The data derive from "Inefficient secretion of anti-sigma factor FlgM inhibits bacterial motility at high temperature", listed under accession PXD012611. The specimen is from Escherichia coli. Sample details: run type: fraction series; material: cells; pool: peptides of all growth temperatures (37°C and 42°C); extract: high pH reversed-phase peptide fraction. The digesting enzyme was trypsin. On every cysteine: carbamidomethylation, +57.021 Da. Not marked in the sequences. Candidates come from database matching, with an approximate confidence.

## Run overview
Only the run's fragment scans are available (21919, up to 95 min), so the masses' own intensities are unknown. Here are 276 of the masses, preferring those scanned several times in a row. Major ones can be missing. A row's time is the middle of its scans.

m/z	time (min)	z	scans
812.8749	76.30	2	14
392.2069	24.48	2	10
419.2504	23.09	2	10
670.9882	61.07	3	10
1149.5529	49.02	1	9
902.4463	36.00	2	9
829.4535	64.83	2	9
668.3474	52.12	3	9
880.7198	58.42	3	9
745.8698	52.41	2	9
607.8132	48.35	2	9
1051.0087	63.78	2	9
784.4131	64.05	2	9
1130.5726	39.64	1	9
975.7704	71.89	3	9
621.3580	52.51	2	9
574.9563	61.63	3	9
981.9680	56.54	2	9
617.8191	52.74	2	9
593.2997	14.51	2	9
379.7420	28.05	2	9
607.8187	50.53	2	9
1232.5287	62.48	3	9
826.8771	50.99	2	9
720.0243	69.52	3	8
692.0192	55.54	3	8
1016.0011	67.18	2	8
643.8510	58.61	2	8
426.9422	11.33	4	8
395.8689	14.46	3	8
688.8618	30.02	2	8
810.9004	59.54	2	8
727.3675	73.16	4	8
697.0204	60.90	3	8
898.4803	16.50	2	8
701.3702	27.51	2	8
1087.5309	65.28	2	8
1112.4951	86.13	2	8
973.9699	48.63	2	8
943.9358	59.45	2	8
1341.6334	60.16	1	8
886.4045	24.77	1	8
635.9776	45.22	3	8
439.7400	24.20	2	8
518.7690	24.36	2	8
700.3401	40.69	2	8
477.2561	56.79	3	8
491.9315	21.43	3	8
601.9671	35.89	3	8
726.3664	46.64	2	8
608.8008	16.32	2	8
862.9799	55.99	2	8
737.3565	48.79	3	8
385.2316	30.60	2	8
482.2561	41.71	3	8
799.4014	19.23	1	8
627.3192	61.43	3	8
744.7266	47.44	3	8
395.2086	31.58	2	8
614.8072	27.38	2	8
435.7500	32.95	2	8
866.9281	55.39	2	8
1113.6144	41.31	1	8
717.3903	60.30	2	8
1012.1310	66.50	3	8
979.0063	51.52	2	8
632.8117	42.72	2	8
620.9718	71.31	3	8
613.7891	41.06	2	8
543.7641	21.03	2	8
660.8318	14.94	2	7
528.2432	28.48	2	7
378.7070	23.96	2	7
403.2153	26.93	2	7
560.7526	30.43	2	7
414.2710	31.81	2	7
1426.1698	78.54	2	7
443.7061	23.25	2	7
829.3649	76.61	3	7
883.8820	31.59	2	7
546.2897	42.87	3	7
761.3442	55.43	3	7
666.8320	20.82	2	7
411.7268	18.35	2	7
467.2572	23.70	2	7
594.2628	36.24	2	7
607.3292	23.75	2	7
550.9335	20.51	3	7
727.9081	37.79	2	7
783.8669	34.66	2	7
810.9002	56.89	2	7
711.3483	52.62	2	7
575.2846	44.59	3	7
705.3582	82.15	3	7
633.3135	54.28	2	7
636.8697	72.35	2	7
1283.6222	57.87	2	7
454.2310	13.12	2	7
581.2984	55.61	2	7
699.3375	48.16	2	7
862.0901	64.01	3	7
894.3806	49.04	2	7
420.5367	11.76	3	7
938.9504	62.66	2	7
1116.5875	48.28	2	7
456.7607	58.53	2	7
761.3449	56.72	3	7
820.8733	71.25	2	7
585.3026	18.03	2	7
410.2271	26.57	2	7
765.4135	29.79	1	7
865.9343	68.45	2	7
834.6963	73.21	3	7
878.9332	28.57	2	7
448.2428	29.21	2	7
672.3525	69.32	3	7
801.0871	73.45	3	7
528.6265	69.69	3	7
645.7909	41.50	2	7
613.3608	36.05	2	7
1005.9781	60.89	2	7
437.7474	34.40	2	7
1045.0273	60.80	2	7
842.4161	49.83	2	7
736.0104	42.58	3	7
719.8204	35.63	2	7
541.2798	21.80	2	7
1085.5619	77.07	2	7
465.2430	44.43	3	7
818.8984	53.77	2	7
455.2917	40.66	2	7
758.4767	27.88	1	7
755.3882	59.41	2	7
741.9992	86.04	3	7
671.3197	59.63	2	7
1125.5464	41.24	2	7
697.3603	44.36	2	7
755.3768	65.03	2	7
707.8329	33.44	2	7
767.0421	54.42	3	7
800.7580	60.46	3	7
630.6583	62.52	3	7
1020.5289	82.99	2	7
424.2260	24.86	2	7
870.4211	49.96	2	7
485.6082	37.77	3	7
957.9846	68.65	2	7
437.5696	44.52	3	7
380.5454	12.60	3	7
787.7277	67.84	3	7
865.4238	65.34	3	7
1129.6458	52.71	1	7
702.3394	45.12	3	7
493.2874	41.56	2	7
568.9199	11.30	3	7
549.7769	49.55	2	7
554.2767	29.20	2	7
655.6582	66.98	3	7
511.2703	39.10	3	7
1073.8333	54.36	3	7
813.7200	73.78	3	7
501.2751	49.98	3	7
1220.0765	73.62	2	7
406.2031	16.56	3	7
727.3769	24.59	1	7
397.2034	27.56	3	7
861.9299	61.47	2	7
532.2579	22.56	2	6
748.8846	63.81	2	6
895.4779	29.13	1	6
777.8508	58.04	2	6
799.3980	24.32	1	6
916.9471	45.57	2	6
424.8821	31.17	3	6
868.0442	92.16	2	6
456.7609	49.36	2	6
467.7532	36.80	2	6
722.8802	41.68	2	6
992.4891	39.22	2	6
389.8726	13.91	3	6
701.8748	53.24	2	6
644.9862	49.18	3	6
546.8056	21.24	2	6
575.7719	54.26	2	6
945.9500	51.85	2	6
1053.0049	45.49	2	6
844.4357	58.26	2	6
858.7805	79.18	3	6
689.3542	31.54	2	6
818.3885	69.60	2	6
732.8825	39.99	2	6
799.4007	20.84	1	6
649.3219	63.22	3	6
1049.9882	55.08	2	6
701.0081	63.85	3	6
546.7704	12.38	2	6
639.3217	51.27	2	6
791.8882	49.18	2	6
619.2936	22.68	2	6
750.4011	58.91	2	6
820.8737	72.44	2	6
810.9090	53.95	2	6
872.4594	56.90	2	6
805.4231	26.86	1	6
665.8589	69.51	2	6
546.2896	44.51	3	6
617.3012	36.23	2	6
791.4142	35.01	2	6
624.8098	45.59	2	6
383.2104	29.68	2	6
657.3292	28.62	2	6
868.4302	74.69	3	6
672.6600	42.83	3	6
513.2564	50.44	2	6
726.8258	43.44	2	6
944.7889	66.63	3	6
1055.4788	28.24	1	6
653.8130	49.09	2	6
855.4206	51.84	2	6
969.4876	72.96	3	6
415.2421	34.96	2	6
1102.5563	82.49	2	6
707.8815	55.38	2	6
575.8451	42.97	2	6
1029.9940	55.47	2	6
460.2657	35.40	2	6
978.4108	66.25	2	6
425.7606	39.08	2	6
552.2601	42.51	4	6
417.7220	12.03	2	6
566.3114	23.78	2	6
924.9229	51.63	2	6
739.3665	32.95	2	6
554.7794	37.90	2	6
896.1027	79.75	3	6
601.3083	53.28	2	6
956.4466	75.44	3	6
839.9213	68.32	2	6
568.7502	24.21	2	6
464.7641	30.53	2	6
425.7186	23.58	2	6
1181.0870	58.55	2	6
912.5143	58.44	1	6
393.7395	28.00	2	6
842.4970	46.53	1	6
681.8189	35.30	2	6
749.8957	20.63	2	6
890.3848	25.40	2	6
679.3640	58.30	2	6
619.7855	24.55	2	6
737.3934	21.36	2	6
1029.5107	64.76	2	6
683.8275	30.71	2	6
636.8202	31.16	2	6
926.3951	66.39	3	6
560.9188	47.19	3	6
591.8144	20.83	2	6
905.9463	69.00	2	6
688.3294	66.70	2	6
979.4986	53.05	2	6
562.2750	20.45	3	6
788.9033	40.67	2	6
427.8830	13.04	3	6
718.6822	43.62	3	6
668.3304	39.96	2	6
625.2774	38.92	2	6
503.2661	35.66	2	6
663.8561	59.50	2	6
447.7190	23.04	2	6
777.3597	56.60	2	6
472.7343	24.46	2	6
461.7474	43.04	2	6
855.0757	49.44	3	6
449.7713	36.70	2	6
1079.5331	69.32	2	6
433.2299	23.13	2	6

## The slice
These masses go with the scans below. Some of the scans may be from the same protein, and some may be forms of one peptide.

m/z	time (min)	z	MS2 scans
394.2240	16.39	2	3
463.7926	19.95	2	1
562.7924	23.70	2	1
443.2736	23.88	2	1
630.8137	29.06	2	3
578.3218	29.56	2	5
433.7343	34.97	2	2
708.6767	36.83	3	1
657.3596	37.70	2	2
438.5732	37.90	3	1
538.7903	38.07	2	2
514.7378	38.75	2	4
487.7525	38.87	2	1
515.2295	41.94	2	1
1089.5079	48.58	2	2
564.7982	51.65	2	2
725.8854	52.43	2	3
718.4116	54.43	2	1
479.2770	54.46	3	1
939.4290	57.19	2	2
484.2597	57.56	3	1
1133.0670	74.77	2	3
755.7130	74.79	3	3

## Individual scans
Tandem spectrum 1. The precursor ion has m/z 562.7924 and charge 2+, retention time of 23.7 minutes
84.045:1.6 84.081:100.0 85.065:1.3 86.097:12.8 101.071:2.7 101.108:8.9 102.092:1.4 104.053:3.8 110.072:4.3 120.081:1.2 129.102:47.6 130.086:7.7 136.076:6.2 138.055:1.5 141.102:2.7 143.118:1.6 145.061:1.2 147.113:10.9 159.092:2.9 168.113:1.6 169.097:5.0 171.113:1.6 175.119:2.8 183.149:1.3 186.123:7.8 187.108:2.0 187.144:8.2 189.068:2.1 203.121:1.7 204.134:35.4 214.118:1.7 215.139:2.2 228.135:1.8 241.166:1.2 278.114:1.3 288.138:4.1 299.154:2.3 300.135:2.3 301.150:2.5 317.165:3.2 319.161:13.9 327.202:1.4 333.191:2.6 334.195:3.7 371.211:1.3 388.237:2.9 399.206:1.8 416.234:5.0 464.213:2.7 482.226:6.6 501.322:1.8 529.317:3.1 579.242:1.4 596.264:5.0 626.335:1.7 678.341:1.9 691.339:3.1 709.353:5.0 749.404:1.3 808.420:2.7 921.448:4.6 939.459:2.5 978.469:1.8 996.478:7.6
Ranked matches:
1. KGMVLNYN[Deamidated]GK: 0.99
Protein: Elongation factor P-like protein (yeiP, P0A6P0)
Peak labels:
84.08: immonium K-17
129.10: y1-18
204.13: y2
319.16: y3
86.10: immonium L/I
147.11: y1
101.11: a1
186.12: b2
130.09: y1-17
996.48: y9
482.23: y4
136.08: immonium Y
169.10: b2-17
596.26: y5
416.23: b4
709.35: y6
921.45: b8
288.14: int(GMV)
104.05: immonium M
317.17: b3
529.32: b5
388.24: a4
808.42: y7
464.21: y4-18
301.15: y3-18
939.46: y8
300.14: b3-17
299.15: b3-18
189.07: int(GM)
187.11: y2-17
228.14: int(LN)
978.47: b9
399.21: b4-17
501.32: a5
626.34: b6-17
168.11: b2-18
327.20: int(VLN)
579.24: y5-17
278.11: int(NY)

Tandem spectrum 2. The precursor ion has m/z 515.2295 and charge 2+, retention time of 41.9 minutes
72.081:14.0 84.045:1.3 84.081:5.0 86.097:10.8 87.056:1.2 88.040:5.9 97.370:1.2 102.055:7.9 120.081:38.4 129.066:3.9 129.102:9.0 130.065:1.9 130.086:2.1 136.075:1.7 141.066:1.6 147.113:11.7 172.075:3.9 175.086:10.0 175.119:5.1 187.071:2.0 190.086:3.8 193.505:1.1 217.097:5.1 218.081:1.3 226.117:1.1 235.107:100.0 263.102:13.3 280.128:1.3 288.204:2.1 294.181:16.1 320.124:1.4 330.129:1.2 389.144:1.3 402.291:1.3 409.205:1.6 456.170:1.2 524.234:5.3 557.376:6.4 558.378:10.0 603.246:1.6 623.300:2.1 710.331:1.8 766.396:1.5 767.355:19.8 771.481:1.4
Ranked matches:
1. DFGSVDN[Deamidated]FK: 0.99
Protein: Superoxide dismutase [Mn] (sodA, P66828)
Peak labels:
235.11: a2
120.08: immonium F
767.36: y7
294.18: y2
72.08: immonium V
263.10: b2
147.11: y1
129.10: y1-18
88.04: a1
524.23: y4
84.08: immonium K-17
623.30: y5
130.09: y1-17
710.33: y6
409.21: y3
320.12: b3
389.14: b4-18
330.13: int(VDN[Deamidated])

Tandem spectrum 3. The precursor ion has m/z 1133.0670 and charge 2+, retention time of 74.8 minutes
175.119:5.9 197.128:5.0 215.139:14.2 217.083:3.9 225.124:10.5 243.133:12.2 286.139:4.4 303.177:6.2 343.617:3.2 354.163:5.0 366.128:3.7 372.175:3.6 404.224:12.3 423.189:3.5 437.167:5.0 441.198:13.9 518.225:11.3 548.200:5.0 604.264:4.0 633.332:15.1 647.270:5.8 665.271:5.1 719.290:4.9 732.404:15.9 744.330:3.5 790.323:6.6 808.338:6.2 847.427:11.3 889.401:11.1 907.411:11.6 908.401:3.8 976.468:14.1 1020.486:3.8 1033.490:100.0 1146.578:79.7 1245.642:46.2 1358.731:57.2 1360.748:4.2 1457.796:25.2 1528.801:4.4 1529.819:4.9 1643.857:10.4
Ranked matches:
1. EIESYDAVLVLGEDVTQTGAR: 0.99
Protein: NADH-quinone oxidoreductase subunit G (nuoG, P33602)
Peak labels:
1033.49: y10
1146.58: y11
1358.73: y13
1245.64: y12
1457.80: y14
732.40: y7
633.33: y6
215.14: a2
976.47: y9
441.20: b4-18
404.22: y4
243.13: b2
907.41: b8
847.43: y8
889.40: b8-18
225.12: b2-18
1643.86: y16
790.32: b7-18
808.34: b7
303.18: y3
175.12: y1
437.17: int(SYDA)
354.16: b3-18
719.29: b6-18
286.14: int(DAV)
604.26: b5-18
217.08: int(ES)
1020.49: b9
366.13: int(SYD)
372.18: b3

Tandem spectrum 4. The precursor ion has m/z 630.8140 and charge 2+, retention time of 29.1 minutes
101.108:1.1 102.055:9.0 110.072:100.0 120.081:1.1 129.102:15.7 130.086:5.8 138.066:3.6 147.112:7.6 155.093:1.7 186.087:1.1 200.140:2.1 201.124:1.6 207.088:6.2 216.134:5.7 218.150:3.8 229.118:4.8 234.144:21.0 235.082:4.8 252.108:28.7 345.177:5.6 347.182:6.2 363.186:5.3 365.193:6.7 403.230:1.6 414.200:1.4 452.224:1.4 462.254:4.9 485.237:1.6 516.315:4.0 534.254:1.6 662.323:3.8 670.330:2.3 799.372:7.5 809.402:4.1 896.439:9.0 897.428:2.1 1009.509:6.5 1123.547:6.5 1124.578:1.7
Ranked matches:
1. HNISFAEVESK: 0.99
Protein: D-alanine--D-alanine ligase A (ddlA, P0A6J9)
Peak labels:
110.07: immonium H
252.11: b2
234.14: y2
129.10: y1-18
896.44: y8
102.06: immonium E
147.11: y1
799.37: b7
365.19: b3
1009.51: y9
1123.55: y10
347.18: b3-18
130.09: y1-17
216.13: y2-18
345.18: y3-18
363.19: y3
462.25: y4
235.08: b2-17
229.12: int(EV)
809.40: y7
670.33: b6
201.12: int(IS)
452.22: b4
101.11: immonium K
120.08: immonium F

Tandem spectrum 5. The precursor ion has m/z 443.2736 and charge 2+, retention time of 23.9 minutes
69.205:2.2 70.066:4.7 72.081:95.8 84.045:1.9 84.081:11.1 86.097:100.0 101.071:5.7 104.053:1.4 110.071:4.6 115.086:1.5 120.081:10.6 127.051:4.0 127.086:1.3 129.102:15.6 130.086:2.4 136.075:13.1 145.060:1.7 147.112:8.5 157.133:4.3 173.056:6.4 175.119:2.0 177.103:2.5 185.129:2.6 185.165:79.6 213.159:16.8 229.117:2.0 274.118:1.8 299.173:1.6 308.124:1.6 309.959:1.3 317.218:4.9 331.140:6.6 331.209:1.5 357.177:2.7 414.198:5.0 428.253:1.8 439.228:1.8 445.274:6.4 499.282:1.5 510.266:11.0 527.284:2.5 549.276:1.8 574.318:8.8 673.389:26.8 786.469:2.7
Ranked matches:
1. VIVEQGIK: 0.99
Protein: D-alanine--D-alanine ligase A (ddlA, P0A6J9)
Peak labels:
86.10: immonium L/I
72.08: immonium V
185.17: a2
673.39: y6
213.16: b2
129.10: y1-18
84.08: immonium K-17
574.32: y5
147.11: y1
445.27: y4
101.07: immonium Q
414.20: int(VEQG)
317.22: y3
786.47: y7
357.18: int(VEQ)
130.09: y1-17
229.12: int(VE)
84.05: immonium E-18
428.25: y4-17
299.17: int(QGI)

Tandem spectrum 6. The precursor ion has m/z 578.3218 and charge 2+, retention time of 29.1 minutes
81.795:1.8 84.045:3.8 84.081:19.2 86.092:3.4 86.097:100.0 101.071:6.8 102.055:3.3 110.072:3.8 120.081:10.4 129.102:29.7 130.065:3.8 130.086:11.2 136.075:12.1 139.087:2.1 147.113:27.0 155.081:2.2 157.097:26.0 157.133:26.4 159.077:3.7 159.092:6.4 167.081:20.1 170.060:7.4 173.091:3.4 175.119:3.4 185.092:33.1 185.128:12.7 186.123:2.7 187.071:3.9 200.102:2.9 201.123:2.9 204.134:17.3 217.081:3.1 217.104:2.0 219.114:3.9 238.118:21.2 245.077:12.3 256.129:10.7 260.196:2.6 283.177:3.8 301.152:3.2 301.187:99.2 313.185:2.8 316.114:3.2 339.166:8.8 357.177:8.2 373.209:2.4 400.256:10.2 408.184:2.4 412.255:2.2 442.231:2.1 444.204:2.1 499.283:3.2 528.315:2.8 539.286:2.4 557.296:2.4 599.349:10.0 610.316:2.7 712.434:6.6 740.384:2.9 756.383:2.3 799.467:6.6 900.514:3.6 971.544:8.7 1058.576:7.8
Ranked matches:
1. PSATSLAQVPGK: 0.99
Protein: D-alanine--D-alanine ligase A (ddlA, P0A6J9)
Peak labels:
86.10: immonium L/I
301.19: y3
185.09: b2
129.10: y1-18
147.11: y1
157.13: int(LA-28)
157.10: a2
238.12: b3-18
167.08: b2-18
84.08: immonium K-17
204.13: y2
185.13: int(LA)
130.09: y1-17
256.13: b3
400.26: y4
599.35: y6
339.17: b4-18
971.54: y10
357.18: b4
1058.58: y11
101.07: immonium Q
799.47: y8
712.43: y7
84.05: immonium Q-17
283.18: y3-18
159.08: int(SA)
900.51: y9
173.09: int(AT)
200.10: int(AQ)
201.12: int(SL)
528.32: y5
313.19: int(LAQ)
610.32: b7-18
186.12: y2-18
539.29: b6-18
373.21: int(ATSL)
557.30: b6
756.38: b8
412.26: int(LAQV)
155.08: int(PG)
444.20: b5

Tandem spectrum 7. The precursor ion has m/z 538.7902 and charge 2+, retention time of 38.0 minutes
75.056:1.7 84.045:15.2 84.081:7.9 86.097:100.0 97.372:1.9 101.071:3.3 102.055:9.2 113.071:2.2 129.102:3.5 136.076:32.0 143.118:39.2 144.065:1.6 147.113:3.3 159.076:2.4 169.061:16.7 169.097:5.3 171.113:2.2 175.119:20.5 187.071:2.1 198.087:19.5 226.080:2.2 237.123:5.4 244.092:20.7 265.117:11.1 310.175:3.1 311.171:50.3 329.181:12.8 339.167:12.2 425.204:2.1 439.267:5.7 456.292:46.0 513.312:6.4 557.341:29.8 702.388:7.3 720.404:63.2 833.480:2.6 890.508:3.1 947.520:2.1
Ranked matches:
1. EGGIYTPALR: 0.99
Protein: NADH-quinone oxidoreductase subunit G (nuoG, P33602)
Peak labels:
86.10: immonium L/I
720.40: y6
456.29: y4
143.12: int(GI-28)
136.08: immonium Y
557.34: y5
244.09: b3
175.12: y1
169.06: b2-18
84.05: immonium E-18
339.17: b4-18
265.12: int(YT)
102.06: a1
702.39: y6-18
439.27: y4-17
237.12: int(YT-28)
169.10: int(PA)
890.51: y8
833.48: y7
159.08: a2
226.08: b3-18
171.11: int(GI)
187.07: b2

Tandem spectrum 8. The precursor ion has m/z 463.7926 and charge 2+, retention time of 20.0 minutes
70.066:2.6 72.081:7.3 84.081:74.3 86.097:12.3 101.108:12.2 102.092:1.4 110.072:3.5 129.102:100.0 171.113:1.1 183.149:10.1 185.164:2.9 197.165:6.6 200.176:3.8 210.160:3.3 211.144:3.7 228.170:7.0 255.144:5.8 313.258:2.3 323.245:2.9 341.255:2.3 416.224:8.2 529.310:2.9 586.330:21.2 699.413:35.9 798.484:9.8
Ranked matches:
1. KVIGIGSPR: 0.99
Protein: NADH-quinone oxidoreductase subunit G (nuoG, P33602)
Peak labels:
84.08: immonium K-17
699.41: y7
586.33: y6
86.10: immonium L/I
101.11: a1
798.48: y8
416.22: y4
72.08: immonium V
228.17: b2
255.14: y2-17
200.18: a2
211.14: b2-17
210.16: b2-18
323.25: b3-18
529.31: y5
70.07: immonium P
341.26: b3
313.26: a3
171.11: int(IG)

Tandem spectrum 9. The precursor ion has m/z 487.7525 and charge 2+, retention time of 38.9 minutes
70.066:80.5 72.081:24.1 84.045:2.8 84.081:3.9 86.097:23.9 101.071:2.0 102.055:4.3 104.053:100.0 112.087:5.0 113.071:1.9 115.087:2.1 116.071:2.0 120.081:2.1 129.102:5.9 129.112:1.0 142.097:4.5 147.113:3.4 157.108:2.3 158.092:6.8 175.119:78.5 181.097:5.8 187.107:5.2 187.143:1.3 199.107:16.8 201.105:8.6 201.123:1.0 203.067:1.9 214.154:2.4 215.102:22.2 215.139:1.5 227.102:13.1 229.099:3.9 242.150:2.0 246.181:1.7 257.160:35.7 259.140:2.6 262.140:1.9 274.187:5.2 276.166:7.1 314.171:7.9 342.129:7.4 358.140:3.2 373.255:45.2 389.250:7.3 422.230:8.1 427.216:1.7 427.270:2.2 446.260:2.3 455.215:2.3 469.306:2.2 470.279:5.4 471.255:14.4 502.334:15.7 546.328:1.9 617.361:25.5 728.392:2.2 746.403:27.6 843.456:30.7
Ranked matches:
1. MPEDLLTR: 0.99
Protein: Probable ATP-dependent transporter SufC (sufC, P77499)
Peak labels:
104.05: immonium M
70.07: immonium P
175.12: y1
843.46: y7
746.40: y6
617.36: y5
86.10: immonium L/I
199.11: int(PE-28)
502.33: y4
227.10: int(PE)
201.11: a2
422.23: y7^2
342.13: int(PED)
389.25: y3
276.17: y2
158.09: y1-17
112.09: immonium R-17
102.06: immonium E
229.10: b2
358.14: b3
84.05: immonium E-18
259.14: y2-17
157.11: y1-18
455.22: int(PEDL)
728.39: y6-18
215.14: int(LT)
187.14: int(LT-28)
129.11: immonium R

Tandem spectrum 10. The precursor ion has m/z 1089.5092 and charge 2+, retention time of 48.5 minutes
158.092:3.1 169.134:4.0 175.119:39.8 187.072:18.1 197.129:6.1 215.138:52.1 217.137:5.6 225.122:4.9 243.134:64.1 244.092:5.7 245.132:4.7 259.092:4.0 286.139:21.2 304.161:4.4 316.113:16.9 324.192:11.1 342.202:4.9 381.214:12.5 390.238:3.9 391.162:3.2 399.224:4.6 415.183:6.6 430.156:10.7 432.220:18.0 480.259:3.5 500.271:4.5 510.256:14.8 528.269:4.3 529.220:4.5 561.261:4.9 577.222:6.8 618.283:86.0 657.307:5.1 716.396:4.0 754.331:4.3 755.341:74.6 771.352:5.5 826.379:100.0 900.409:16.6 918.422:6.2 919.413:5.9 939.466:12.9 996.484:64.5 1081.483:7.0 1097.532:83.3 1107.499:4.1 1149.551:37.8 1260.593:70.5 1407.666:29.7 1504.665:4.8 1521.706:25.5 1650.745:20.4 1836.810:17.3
Ranked matches:
1. ELVGEENFYTGIAHGEQER: 0.99
Protein: NADH-quinone oxidoreductase subunit G (nuoG, P33602)
Peak labels:
826.38: y7
618.28: y5
1097.53: y10
755.34: y6
1260.59: y11
996.48: y9
243.13: b2
215.14: a2
175.12: y1
1407.67: y12
1521.71: y13
286.14: int(VGE)
1650.75: y14
187.07: int(GE)
432.22: y3
1836.81: y16
316.11: int(GEE)
900.41: b8-18
510.26: b5-18
939.47: y8
381.21: b4-18
324.19: b3-18
430.16: int(GEEN)
1081.48: b9
415.18: int(VGEE)
918.42: b8
244.09: int(EN)
771.35: b7
657.31: b6
225.12: b2-18
561.26: y4
342.20: b3
399.22: b4
500.27: a5
304.16: y2
528.27: b5
754.33: b7-17
259.09: int(EE)
391.16: int(ENF)
158.09: y1-17

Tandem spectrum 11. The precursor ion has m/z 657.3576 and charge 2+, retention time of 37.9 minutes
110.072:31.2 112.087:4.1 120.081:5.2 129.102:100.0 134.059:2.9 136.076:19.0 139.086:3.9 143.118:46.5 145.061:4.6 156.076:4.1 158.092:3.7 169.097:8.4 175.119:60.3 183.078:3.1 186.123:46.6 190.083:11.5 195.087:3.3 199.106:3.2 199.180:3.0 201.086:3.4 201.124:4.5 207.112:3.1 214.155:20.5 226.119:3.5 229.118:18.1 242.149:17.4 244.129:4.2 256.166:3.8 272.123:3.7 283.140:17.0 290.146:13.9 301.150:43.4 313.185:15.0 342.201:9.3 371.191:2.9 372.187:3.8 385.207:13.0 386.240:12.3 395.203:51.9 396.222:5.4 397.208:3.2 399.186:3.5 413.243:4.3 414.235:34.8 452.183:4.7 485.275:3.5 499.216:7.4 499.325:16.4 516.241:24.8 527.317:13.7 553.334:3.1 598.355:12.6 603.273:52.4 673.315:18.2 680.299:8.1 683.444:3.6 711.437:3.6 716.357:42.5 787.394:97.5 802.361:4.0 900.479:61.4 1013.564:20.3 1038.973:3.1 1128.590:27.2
Ranked matches:
1. GKDLLALSPEDR: 0.99
Protein: Probable ATP-dependent transporter SufC (sufC, P77499)
Peak labels:
787.39: y7
900.48: y8
175.12: y1
603.27: y5
186.12: b2
301.15: b3
716.36: y6
414.24: b4
1128.59: y10
516.24: y4
1013.56: y9
229.12: int(DL)
283.14: b3-18
499.33: a5
290.15: y2
527.32: b5
598.36: b6
386.24: a4
342.20: int(DLL)
169.10: b2-17
499.22: y4-17
396.22: b4-18
201.12: int(LS)
244.13: int(KD)
112.09: immonium R-17
158.09: y1-17
683.44: a7
711.44: b7
397.21: b4-17

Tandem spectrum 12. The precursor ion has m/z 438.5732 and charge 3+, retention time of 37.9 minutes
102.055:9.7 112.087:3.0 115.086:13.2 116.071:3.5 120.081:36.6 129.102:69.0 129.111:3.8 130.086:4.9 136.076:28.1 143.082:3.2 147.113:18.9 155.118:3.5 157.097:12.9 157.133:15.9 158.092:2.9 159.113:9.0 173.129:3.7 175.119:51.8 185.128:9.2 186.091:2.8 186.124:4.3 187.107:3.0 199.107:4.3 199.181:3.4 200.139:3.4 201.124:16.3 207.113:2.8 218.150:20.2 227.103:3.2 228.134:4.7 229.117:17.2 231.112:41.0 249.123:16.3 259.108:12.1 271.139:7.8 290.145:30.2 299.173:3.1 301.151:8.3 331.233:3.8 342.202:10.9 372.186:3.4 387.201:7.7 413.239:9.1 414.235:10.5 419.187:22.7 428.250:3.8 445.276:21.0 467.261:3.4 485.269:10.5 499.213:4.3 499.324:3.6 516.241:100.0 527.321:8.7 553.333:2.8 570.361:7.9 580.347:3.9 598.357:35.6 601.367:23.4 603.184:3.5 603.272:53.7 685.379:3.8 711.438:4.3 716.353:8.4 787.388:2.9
The same neutral mass as scan 11, at another charge and at about the same time. Shared peaks include that scan's b6, b7, y1, y2, y4, y5, y6 and y7.
Ranked matches:
1. GKDLLALSPEDR: 0.99
Protein: Probable ATP-dependent transporter SufC (sufC, P77499)
Peak labels:
516.24: y4
603.27: y5
175.12: y1
598.36: b6
290.15: y2
419.19: y3
229.12: int(DL)
201.12: int(LS)
157.13: int(LA-28)
342.20: int(DLL)
414.24: b4
102.06: immonium E
185.13: int(LA)
413.24: int(DLLA)
527.32: b5
716.35: y6
301.15: b3
570.36: a6
199.11: b4-17^2
711.44: b7
499.21: y4-17
186.12: b2
580.35: b6-18
173.13: int(LS-28)
499.32: a5
227.10: int(PE)
112.09: immonium R-17
158.09: y1-17
787.39: y7

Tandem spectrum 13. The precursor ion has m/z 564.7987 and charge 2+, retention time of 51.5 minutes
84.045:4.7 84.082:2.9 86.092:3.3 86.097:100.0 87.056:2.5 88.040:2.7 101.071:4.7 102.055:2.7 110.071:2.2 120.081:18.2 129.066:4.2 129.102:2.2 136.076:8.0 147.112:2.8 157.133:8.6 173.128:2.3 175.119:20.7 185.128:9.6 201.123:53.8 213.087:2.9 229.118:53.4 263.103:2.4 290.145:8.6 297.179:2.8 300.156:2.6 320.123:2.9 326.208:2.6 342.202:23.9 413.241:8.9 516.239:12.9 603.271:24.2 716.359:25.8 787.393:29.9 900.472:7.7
Against scan 12, the neutral mass is about 185.11 Da lighter. The peaks in common include scan 12's y1, y2, y4, y5, y6 and y7. Moved by the same mass: that scan's b4 to 229.12 (b2 here), b5 to 342.20 (b3 here), b6 to 413.24 (b4 here).
Ranked matches:
1. DLLALSPEDR: 0.99
Protein: Probable ATP-dependent transporter SufC (sufC, P77499)
Peak labels:
86.10: immonium L/I
201.12: a2
229.12: b2
787.39: y7
716.36: y6
603.27: y5
342.20: b3
175.12: y1
516.24: y4
185.13: int(LA)
413.24: b4
157.13: int(LA-28)
290.15: y2
900.47: y8
84.05: immonium E-18
102.06: immonium E
88.04: a1

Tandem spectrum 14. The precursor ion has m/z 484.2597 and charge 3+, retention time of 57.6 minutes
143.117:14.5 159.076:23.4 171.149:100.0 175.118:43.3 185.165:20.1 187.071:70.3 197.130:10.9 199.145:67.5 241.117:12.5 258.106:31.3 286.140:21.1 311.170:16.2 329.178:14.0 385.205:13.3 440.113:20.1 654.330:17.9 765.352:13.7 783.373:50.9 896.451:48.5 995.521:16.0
Ranked matches:
1. ADAVVVLENDLHR: 0.99
Protein: NADH-quinone oxidoreductase subunit G (nuoG, P33602)
Peak labels:
171.15: int(VV-28)
187.07: b2
199.15: int(VV)
783.37: y6
896.45: y7
175.12: y1
258.11: b3
159.08: a2
286.14: int(DAV)
654.33: y5
995.52: y8
385.21: int(DAVV)

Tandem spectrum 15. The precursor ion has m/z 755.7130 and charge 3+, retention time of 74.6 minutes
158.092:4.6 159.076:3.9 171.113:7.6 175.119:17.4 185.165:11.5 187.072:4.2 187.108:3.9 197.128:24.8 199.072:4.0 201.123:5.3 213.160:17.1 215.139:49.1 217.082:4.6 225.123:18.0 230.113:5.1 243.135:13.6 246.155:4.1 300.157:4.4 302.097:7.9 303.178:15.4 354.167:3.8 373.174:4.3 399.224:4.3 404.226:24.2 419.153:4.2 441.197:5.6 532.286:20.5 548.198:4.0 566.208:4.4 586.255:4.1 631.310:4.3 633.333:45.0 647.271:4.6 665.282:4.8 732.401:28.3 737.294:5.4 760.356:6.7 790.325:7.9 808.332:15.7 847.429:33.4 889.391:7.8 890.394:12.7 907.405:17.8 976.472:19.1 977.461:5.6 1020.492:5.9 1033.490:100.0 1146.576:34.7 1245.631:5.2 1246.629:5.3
Same neutral mass as scan 3, in a different charge state and at about the same time. The peaks in common include scan 3's y4, y6, y7, y8, y9, y10, y11 and y12.
Ranked matches:
1. EIESYDAVLVLGEDVTQTGAR: 0.99
Protein: NADH-quinone oxidoreductase subunit G (nuoG, P33602)
Peak labels:
1033.49: y10
215.14: a2
633.33: y6
1146.58: y11
847.43: y8
732.40: y7
404.23: y4
532.29: y5
976.47: y9
225.12: b2-18
907.41: b8
175.12: y1
213.16: int(VL)
808.33: b7
303.18: y3
243.14: b2
185.17: int(VL-28)
790.33: b7-18
302.10: int(GED)
889.39: b8-18
171.11: int(AV)
1020.49: b9
441.20: b4-18
737.29: b6
201.12: int(VT)
1246.63: y12 isotope
1245.63: y12
230.11: int(TQ)
217.08: int(ES)
158.09: y1-17
300.16: int(LGE)
399.22: int(DAVL)
187.07: int(DA)
246.16: y2
199.07: int(ES-18)
159.08: int(TG)
354.17: b3-18

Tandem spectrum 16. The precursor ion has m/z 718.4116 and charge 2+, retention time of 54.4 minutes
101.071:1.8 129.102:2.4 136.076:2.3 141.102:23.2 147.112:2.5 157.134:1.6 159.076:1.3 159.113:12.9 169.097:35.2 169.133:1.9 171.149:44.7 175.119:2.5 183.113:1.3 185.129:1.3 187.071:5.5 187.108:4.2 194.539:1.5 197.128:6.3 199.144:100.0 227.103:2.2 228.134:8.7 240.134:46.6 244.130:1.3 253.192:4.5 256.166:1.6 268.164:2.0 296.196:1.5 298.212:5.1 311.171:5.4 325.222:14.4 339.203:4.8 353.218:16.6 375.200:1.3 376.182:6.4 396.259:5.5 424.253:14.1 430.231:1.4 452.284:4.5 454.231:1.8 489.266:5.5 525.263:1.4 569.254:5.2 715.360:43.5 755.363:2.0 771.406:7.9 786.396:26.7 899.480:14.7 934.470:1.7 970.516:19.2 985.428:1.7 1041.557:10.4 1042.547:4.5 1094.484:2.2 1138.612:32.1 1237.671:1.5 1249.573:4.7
Ranked matches:
1. VVVPAAIAPEINDK: 0.99
Protein: D-alanine--D-alanine ligase A (ddlA, P0A6J9)
Peak labels:
199.14: b2
240.13: int(PAA)
171.15: a2
715.36: y6
169.10: int(PA)
1138.61: y11
786.40: y7
141.10: int(PA-28)
970.52: y9
353.22: int(PAAI)
899.48: y8
424.25: int(PAAIA)
1041.56: y10
228.13: int(IN)
376.18: y3
197.13: int(VP)
489.27: y4
569.25: int(PEIND)
298.21: b3
339.20: int(VPAA)
147.11: y1
129.10: y1-18
227.10: int(PE)
268.16: int(VPA)
169.13: int(VP-28)
454.23: int(PEIN)
157.13: int(AI-28)
256.17: int(AAI)
1237.67: y12
296.20: int(VVP)
244.13: y2-18
185.13: int(AI)

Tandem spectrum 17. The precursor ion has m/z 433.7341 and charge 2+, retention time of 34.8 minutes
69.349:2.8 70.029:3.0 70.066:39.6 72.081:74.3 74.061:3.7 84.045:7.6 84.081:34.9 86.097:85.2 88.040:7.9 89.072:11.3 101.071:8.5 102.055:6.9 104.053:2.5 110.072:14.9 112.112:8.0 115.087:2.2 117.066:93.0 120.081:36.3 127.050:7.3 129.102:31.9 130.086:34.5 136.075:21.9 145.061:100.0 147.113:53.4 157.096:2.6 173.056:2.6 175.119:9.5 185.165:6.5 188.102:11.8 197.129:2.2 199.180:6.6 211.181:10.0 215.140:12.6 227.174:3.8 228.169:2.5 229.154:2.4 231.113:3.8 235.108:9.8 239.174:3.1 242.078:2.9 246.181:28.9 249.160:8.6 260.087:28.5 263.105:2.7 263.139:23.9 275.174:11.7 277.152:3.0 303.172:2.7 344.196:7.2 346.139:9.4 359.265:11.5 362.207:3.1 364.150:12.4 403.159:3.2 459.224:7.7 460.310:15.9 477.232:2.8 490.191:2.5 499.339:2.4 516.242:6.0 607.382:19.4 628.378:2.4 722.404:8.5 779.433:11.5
Ranked matches:
1. SGDFTLVK: 0.99
Protein: Probable ATP-dependent transporter SufC (sufC, P77499)
Peak labels:
145.06: b2
117.07: a2
86.10: immonium L/I
72.08: immonium V
147.11: y1
120.08: immonium F
84.08: immonium K-17
130.09: y1-17
129.10: y1-18
246.18: y2
260.09: b3
607.38: y5
460.31: y4
215.14: int(TL)
364.15: int(DFT)
359.27: y3
779.43: y7
235.11: int(DF-28)
346.14: int(DFT-18)
722.40: y6
88.04: immonium D
127.05: b2-18
344.20: int(FTL-18)
74.06: immonium T
362.21: int(FTL)
242.08: b3-18
477.23: int(DFTL)
263.11: int(DF)
173.06: int(GD)
228.17: y2-18
490.19: b5-18
229.15: y2-17
197.13: int(TL-18)

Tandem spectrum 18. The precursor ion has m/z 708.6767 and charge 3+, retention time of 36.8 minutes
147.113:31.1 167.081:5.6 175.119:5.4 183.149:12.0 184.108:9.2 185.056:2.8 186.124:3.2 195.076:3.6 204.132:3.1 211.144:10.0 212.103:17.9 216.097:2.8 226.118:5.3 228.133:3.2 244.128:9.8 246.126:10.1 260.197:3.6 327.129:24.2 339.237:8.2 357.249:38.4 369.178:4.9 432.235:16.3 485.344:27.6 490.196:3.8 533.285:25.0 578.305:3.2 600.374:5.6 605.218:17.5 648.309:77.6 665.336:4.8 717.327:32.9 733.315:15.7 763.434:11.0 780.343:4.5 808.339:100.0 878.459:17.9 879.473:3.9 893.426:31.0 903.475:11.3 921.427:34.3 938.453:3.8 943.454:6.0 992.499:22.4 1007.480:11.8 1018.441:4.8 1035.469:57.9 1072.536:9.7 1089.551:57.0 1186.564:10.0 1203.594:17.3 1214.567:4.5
Ranked matches:
1. RFGATDCINPNDYDKPIK: 0.99
Protein: S-(hydroxymethyl)glutathione dehydrogenase (frmA, Q8X5J4)
Peak labels:
808.34: b7
648.31: b6
1035.47: b9
1089.55: y9
357.25: y3
921.43: b8
147.11: y1
893.43: a8
485.34: y4
533.29: b5
327.13: int(PND)
992.50: y8
878.46: y7
212.10: int(NP)
605.22: int(PNDYD)
1203.59: y10
432.24: b4
733.32: int(PNDYDK)
183.15: int(PI-28)
763.43: y6
1186.56: y10-17
211.14: int(PI)
244.13: int(DK)
1072.54: y9-17
184.11: int(NP-28)
339.24: y3-18
600.37: y5
1018.44: b9-17
780.34: a7
490.20: int(TDCI)
260.20: y2
228.13: int(IN)

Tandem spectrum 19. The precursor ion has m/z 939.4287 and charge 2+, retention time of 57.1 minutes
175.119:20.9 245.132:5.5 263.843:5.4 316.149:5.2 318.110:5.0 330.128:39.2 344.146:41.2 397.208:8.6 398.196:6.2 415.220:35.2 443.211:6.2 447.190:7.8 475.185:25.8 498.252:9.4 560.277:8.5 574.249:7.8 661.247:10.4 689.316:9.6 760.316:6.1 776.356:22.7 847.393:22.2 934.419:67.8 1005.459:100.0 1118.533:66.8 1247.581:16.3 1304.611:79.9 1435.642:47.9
Ranked matches: unidentified

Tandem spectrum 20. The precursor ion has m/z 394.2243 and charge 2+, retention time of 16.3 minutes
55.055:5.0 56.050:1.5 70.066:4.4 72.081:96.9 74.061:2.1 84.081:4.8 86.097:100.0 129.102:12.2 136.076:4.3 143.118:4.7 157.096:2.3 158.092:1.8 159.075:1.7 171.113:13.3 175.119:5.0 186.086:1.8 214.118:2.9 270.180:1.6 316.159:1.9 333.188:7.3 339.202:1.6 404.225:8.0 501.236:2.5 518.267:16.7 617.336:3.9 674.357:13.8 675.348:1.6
Ranked matches:
1. LGVNAGTR: 0.99
Protein: NADH-quinone oxidoreductase subunit G (nuoG, P33602)
Peak labels:
86.10: immonium L/I
72.08: immonium V
518.27: y5
674.36: y7
171.11: b2
129.10: int(GV-28)
404.23: y4
333.19: y3
175.12: y1
143.12: a2
617.34: y6
214.12: int(VN)
501.24: y5-17
157.10: int(GV)
74.06: immonium T
316.16: y3-17
158.09: y1-17
186.09: int(NA)
159.08: int(GT)
270.18: b3

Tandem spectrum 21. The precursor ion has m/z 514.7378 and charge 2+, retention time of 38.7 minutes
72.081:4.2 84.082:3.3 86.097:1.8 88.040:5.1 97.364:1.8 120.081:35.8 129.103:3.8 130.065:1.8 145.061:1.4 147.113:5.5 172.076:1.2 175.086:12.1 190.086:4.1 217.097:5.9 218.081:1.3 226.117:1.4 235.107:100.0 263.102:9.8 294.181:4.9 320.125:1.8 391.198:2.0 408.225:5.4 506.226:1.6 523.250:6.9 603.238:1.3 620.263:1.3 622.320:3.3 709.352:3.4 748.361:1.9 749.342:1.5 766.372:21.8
Compared with scan 2, the neutral mass is about 0.98 Da lighter. Recurring here: scan 2's b2, b3, y1 and y2. Shifted by that mass: scan 2's y3 to 408.23, y4 to 523.25, y5 to 622.32, y6 to 709.35, y7 to 766.37.
Ranked matches:
1. DFGSVDNFK: 0.99
Protein: Superoxide dismutase [Mn] (sodA, P66828)
Peak labels:
235.11: a2
120.08: immonium F
766.37: y7
263.10: b2
523.25: y4
147.11: y1
408.23: y3
88.04: a1
294.18: y2
72.08: immonium V
129.10: y1-18
709.35: y6
622.32: y5
84.08: immonium K-17
391.20: y3-17
748.36: y7-18
320.13: b3
506.23: b5
749.34: y7-17
145.06: int(GS)
603.24: b6-18

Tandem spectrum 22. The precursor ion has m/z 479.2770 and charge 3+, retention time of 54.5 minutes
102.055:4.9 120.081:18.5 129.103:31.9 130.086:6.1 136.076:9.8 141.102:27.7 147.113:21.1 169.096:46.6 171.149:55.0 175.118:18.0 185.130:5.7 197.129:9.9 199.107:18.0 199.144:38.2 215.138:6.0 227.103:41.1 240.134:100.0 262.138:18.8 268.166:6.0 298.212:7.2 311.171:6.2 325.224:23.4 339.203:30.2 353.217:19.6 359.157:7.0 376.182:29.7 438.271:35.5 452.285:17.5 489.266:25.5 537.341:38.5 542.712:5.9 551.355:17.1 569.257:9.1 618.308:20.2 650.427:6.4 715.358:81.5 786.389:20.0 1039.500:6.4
The same neutral mass as scan 16, at another charge and at about the same time. Shared peaks include that scan's b2, b3, y1, y3, y4, y6 and y7.
Ranked matches:
1. VVVPAAIAPEINDK: 0.99
Protein: D-alanine--D-alanine ligase A (ddlA, P0A6J9)
Peak labels:
240.13: int(PAA)
715.36: y6
171.15: a2
169.10: int(PA)
227.10: int(PE)
537.34: b6
199.14: b2
129.10: y1-18
339.20: int(VPAA)
376.18: y3
141.10: int(PA-28)
489.27: y4
147.11: y1
618.31: y5
786.39: y7
353.22: int(PAAI)
262.14: y2
199.11: int(PE-28)
197.13: int(VP)
569.26: int(PEIND)
298.21: b3
359.16: y3-17
650.43: b7
130.09: y1-17
268.17: int(VPA)
185.13: int(AI)
102.06: immonium E

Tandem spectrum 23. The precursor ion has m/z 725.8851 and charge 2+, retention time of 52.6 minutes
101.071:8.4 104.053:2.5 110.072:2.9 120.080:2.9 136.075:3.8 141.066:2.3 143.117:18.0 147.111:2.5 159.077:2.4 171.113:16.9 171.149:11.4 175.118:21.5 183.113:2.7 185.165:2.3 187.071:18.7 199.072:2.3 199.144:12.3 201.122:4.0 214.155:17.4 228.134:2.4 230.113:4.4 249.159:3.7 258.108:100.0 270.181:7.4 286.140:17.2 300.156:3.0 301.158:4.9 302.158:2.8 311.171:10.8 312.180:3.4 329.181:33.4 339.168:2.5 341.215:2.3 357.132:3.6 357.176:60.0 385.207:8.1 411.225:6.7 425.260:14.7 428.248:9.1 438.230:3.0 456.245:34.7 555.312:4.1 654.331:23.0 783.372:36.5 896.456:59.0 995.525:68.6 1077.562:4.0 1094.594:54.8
The same neutral mass as scan 14, at another charge, but 5 min earlier. Shared peaks include scan 14's b2, b3, y1, y5, y6, y7 and y8.
Ranked matches:
1. ADAVVVLENDLHR: 0.99
Protein: NADH-quinone oxidoreductase subunit G (nuoG, P33602)
Peak labels:
258.11: b3
995.53: y8
357.18: b4
896.46: y7
1094.59: y9
783.37: y6
456.25: b5
329.18: a4
654.33: y5
175.12: y1
187.07: b2
143.12: int(AV-28)
286.14: int(DAV)
171.11: int(AV)
425.26: y3
199.14: int(VV)
171.15: int(VV-28)
428.25: a5
385.21: int(DAVV)
270.18: int(AVV)
230.11: a3
555.31: b6
1077.56: y9-17
312.18: y2
438.23: b5-18
110.07: immonium H
339.17: b4-18
159.08: a2

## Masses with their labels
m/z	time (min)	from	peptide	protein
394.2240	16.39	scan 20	LGVNAGTR	nuoG
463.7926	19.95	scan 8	KVIGIGSPR	nuoG
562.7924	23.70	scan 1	KGMVLNYN[Deamidated]GK	yeiP
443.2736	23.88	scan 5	VIVEQGIK	ddlA
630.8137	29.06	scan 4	HNISFAEVESK	ddlA
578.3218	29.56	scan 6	PSATSLAQVPGK	ddlA
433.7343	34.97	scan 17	SGDFTLVK	sufC
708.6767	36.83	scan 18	RFGATDCINPNDYDKPIK	frmA
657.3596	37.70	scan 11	GKDLLALSPEDR	sufC
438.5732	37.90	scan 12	GKDLLALSPEDR	sufC
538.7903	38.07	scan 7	EGGIYTPALR	nuoG
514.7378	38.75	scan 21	DFGSVDNFK	sodA
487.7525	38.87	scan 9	MPEDLLTR	sufC
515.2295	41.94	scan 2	DFGSVDN[Deamidated]FK	sodA
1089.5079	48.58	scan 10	ELVGEENFYTGIAHGEQER	nuoG
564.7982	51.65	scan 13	DLLALSPEDR	sufC
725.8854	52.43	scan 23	ADAVVVLENDLHR	nuoG
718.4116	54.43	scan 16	VVVPAAIAPEINDK	ddlA
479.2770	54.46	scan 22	VVVPAAIAPEINDK	ddlA
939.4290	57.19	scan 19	no label	-
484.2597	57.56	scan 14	ADAVVVLENDLHR	nuoG
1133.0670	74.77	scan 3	EIESYDAVLVLGEDVTQTGAR	nuoG
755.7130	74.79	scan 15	EIESYDAVLVLGEDVTQTGAR	nuoG

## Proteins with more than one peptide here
- Scans 3, 7, 8, 10, 14, 15, 20 and 23: 6 peptides of NADH-quinone oxidoreductase subunit G (nuoG, P33602). These scans cover residues 311-319, 330-348, 358-388, 561-573 and 850-857 of its 908 residues.
- Scans 4, 5, 6, 16 and 22: 4 peptides of D-alanine--D-alanine ligase A (ddlA, P0A6J9). These scans cover residues 71-82, 167-177, 218-225 and 268-281 of its 364 residues.
- Scans 9, 11, 12, 13 and 17: 4 peptides of Probable ATP-dependent transporter SufC (sufC, P77499). These scans cover residues 64-75, 133-140 and 227-234 of its 248 residues.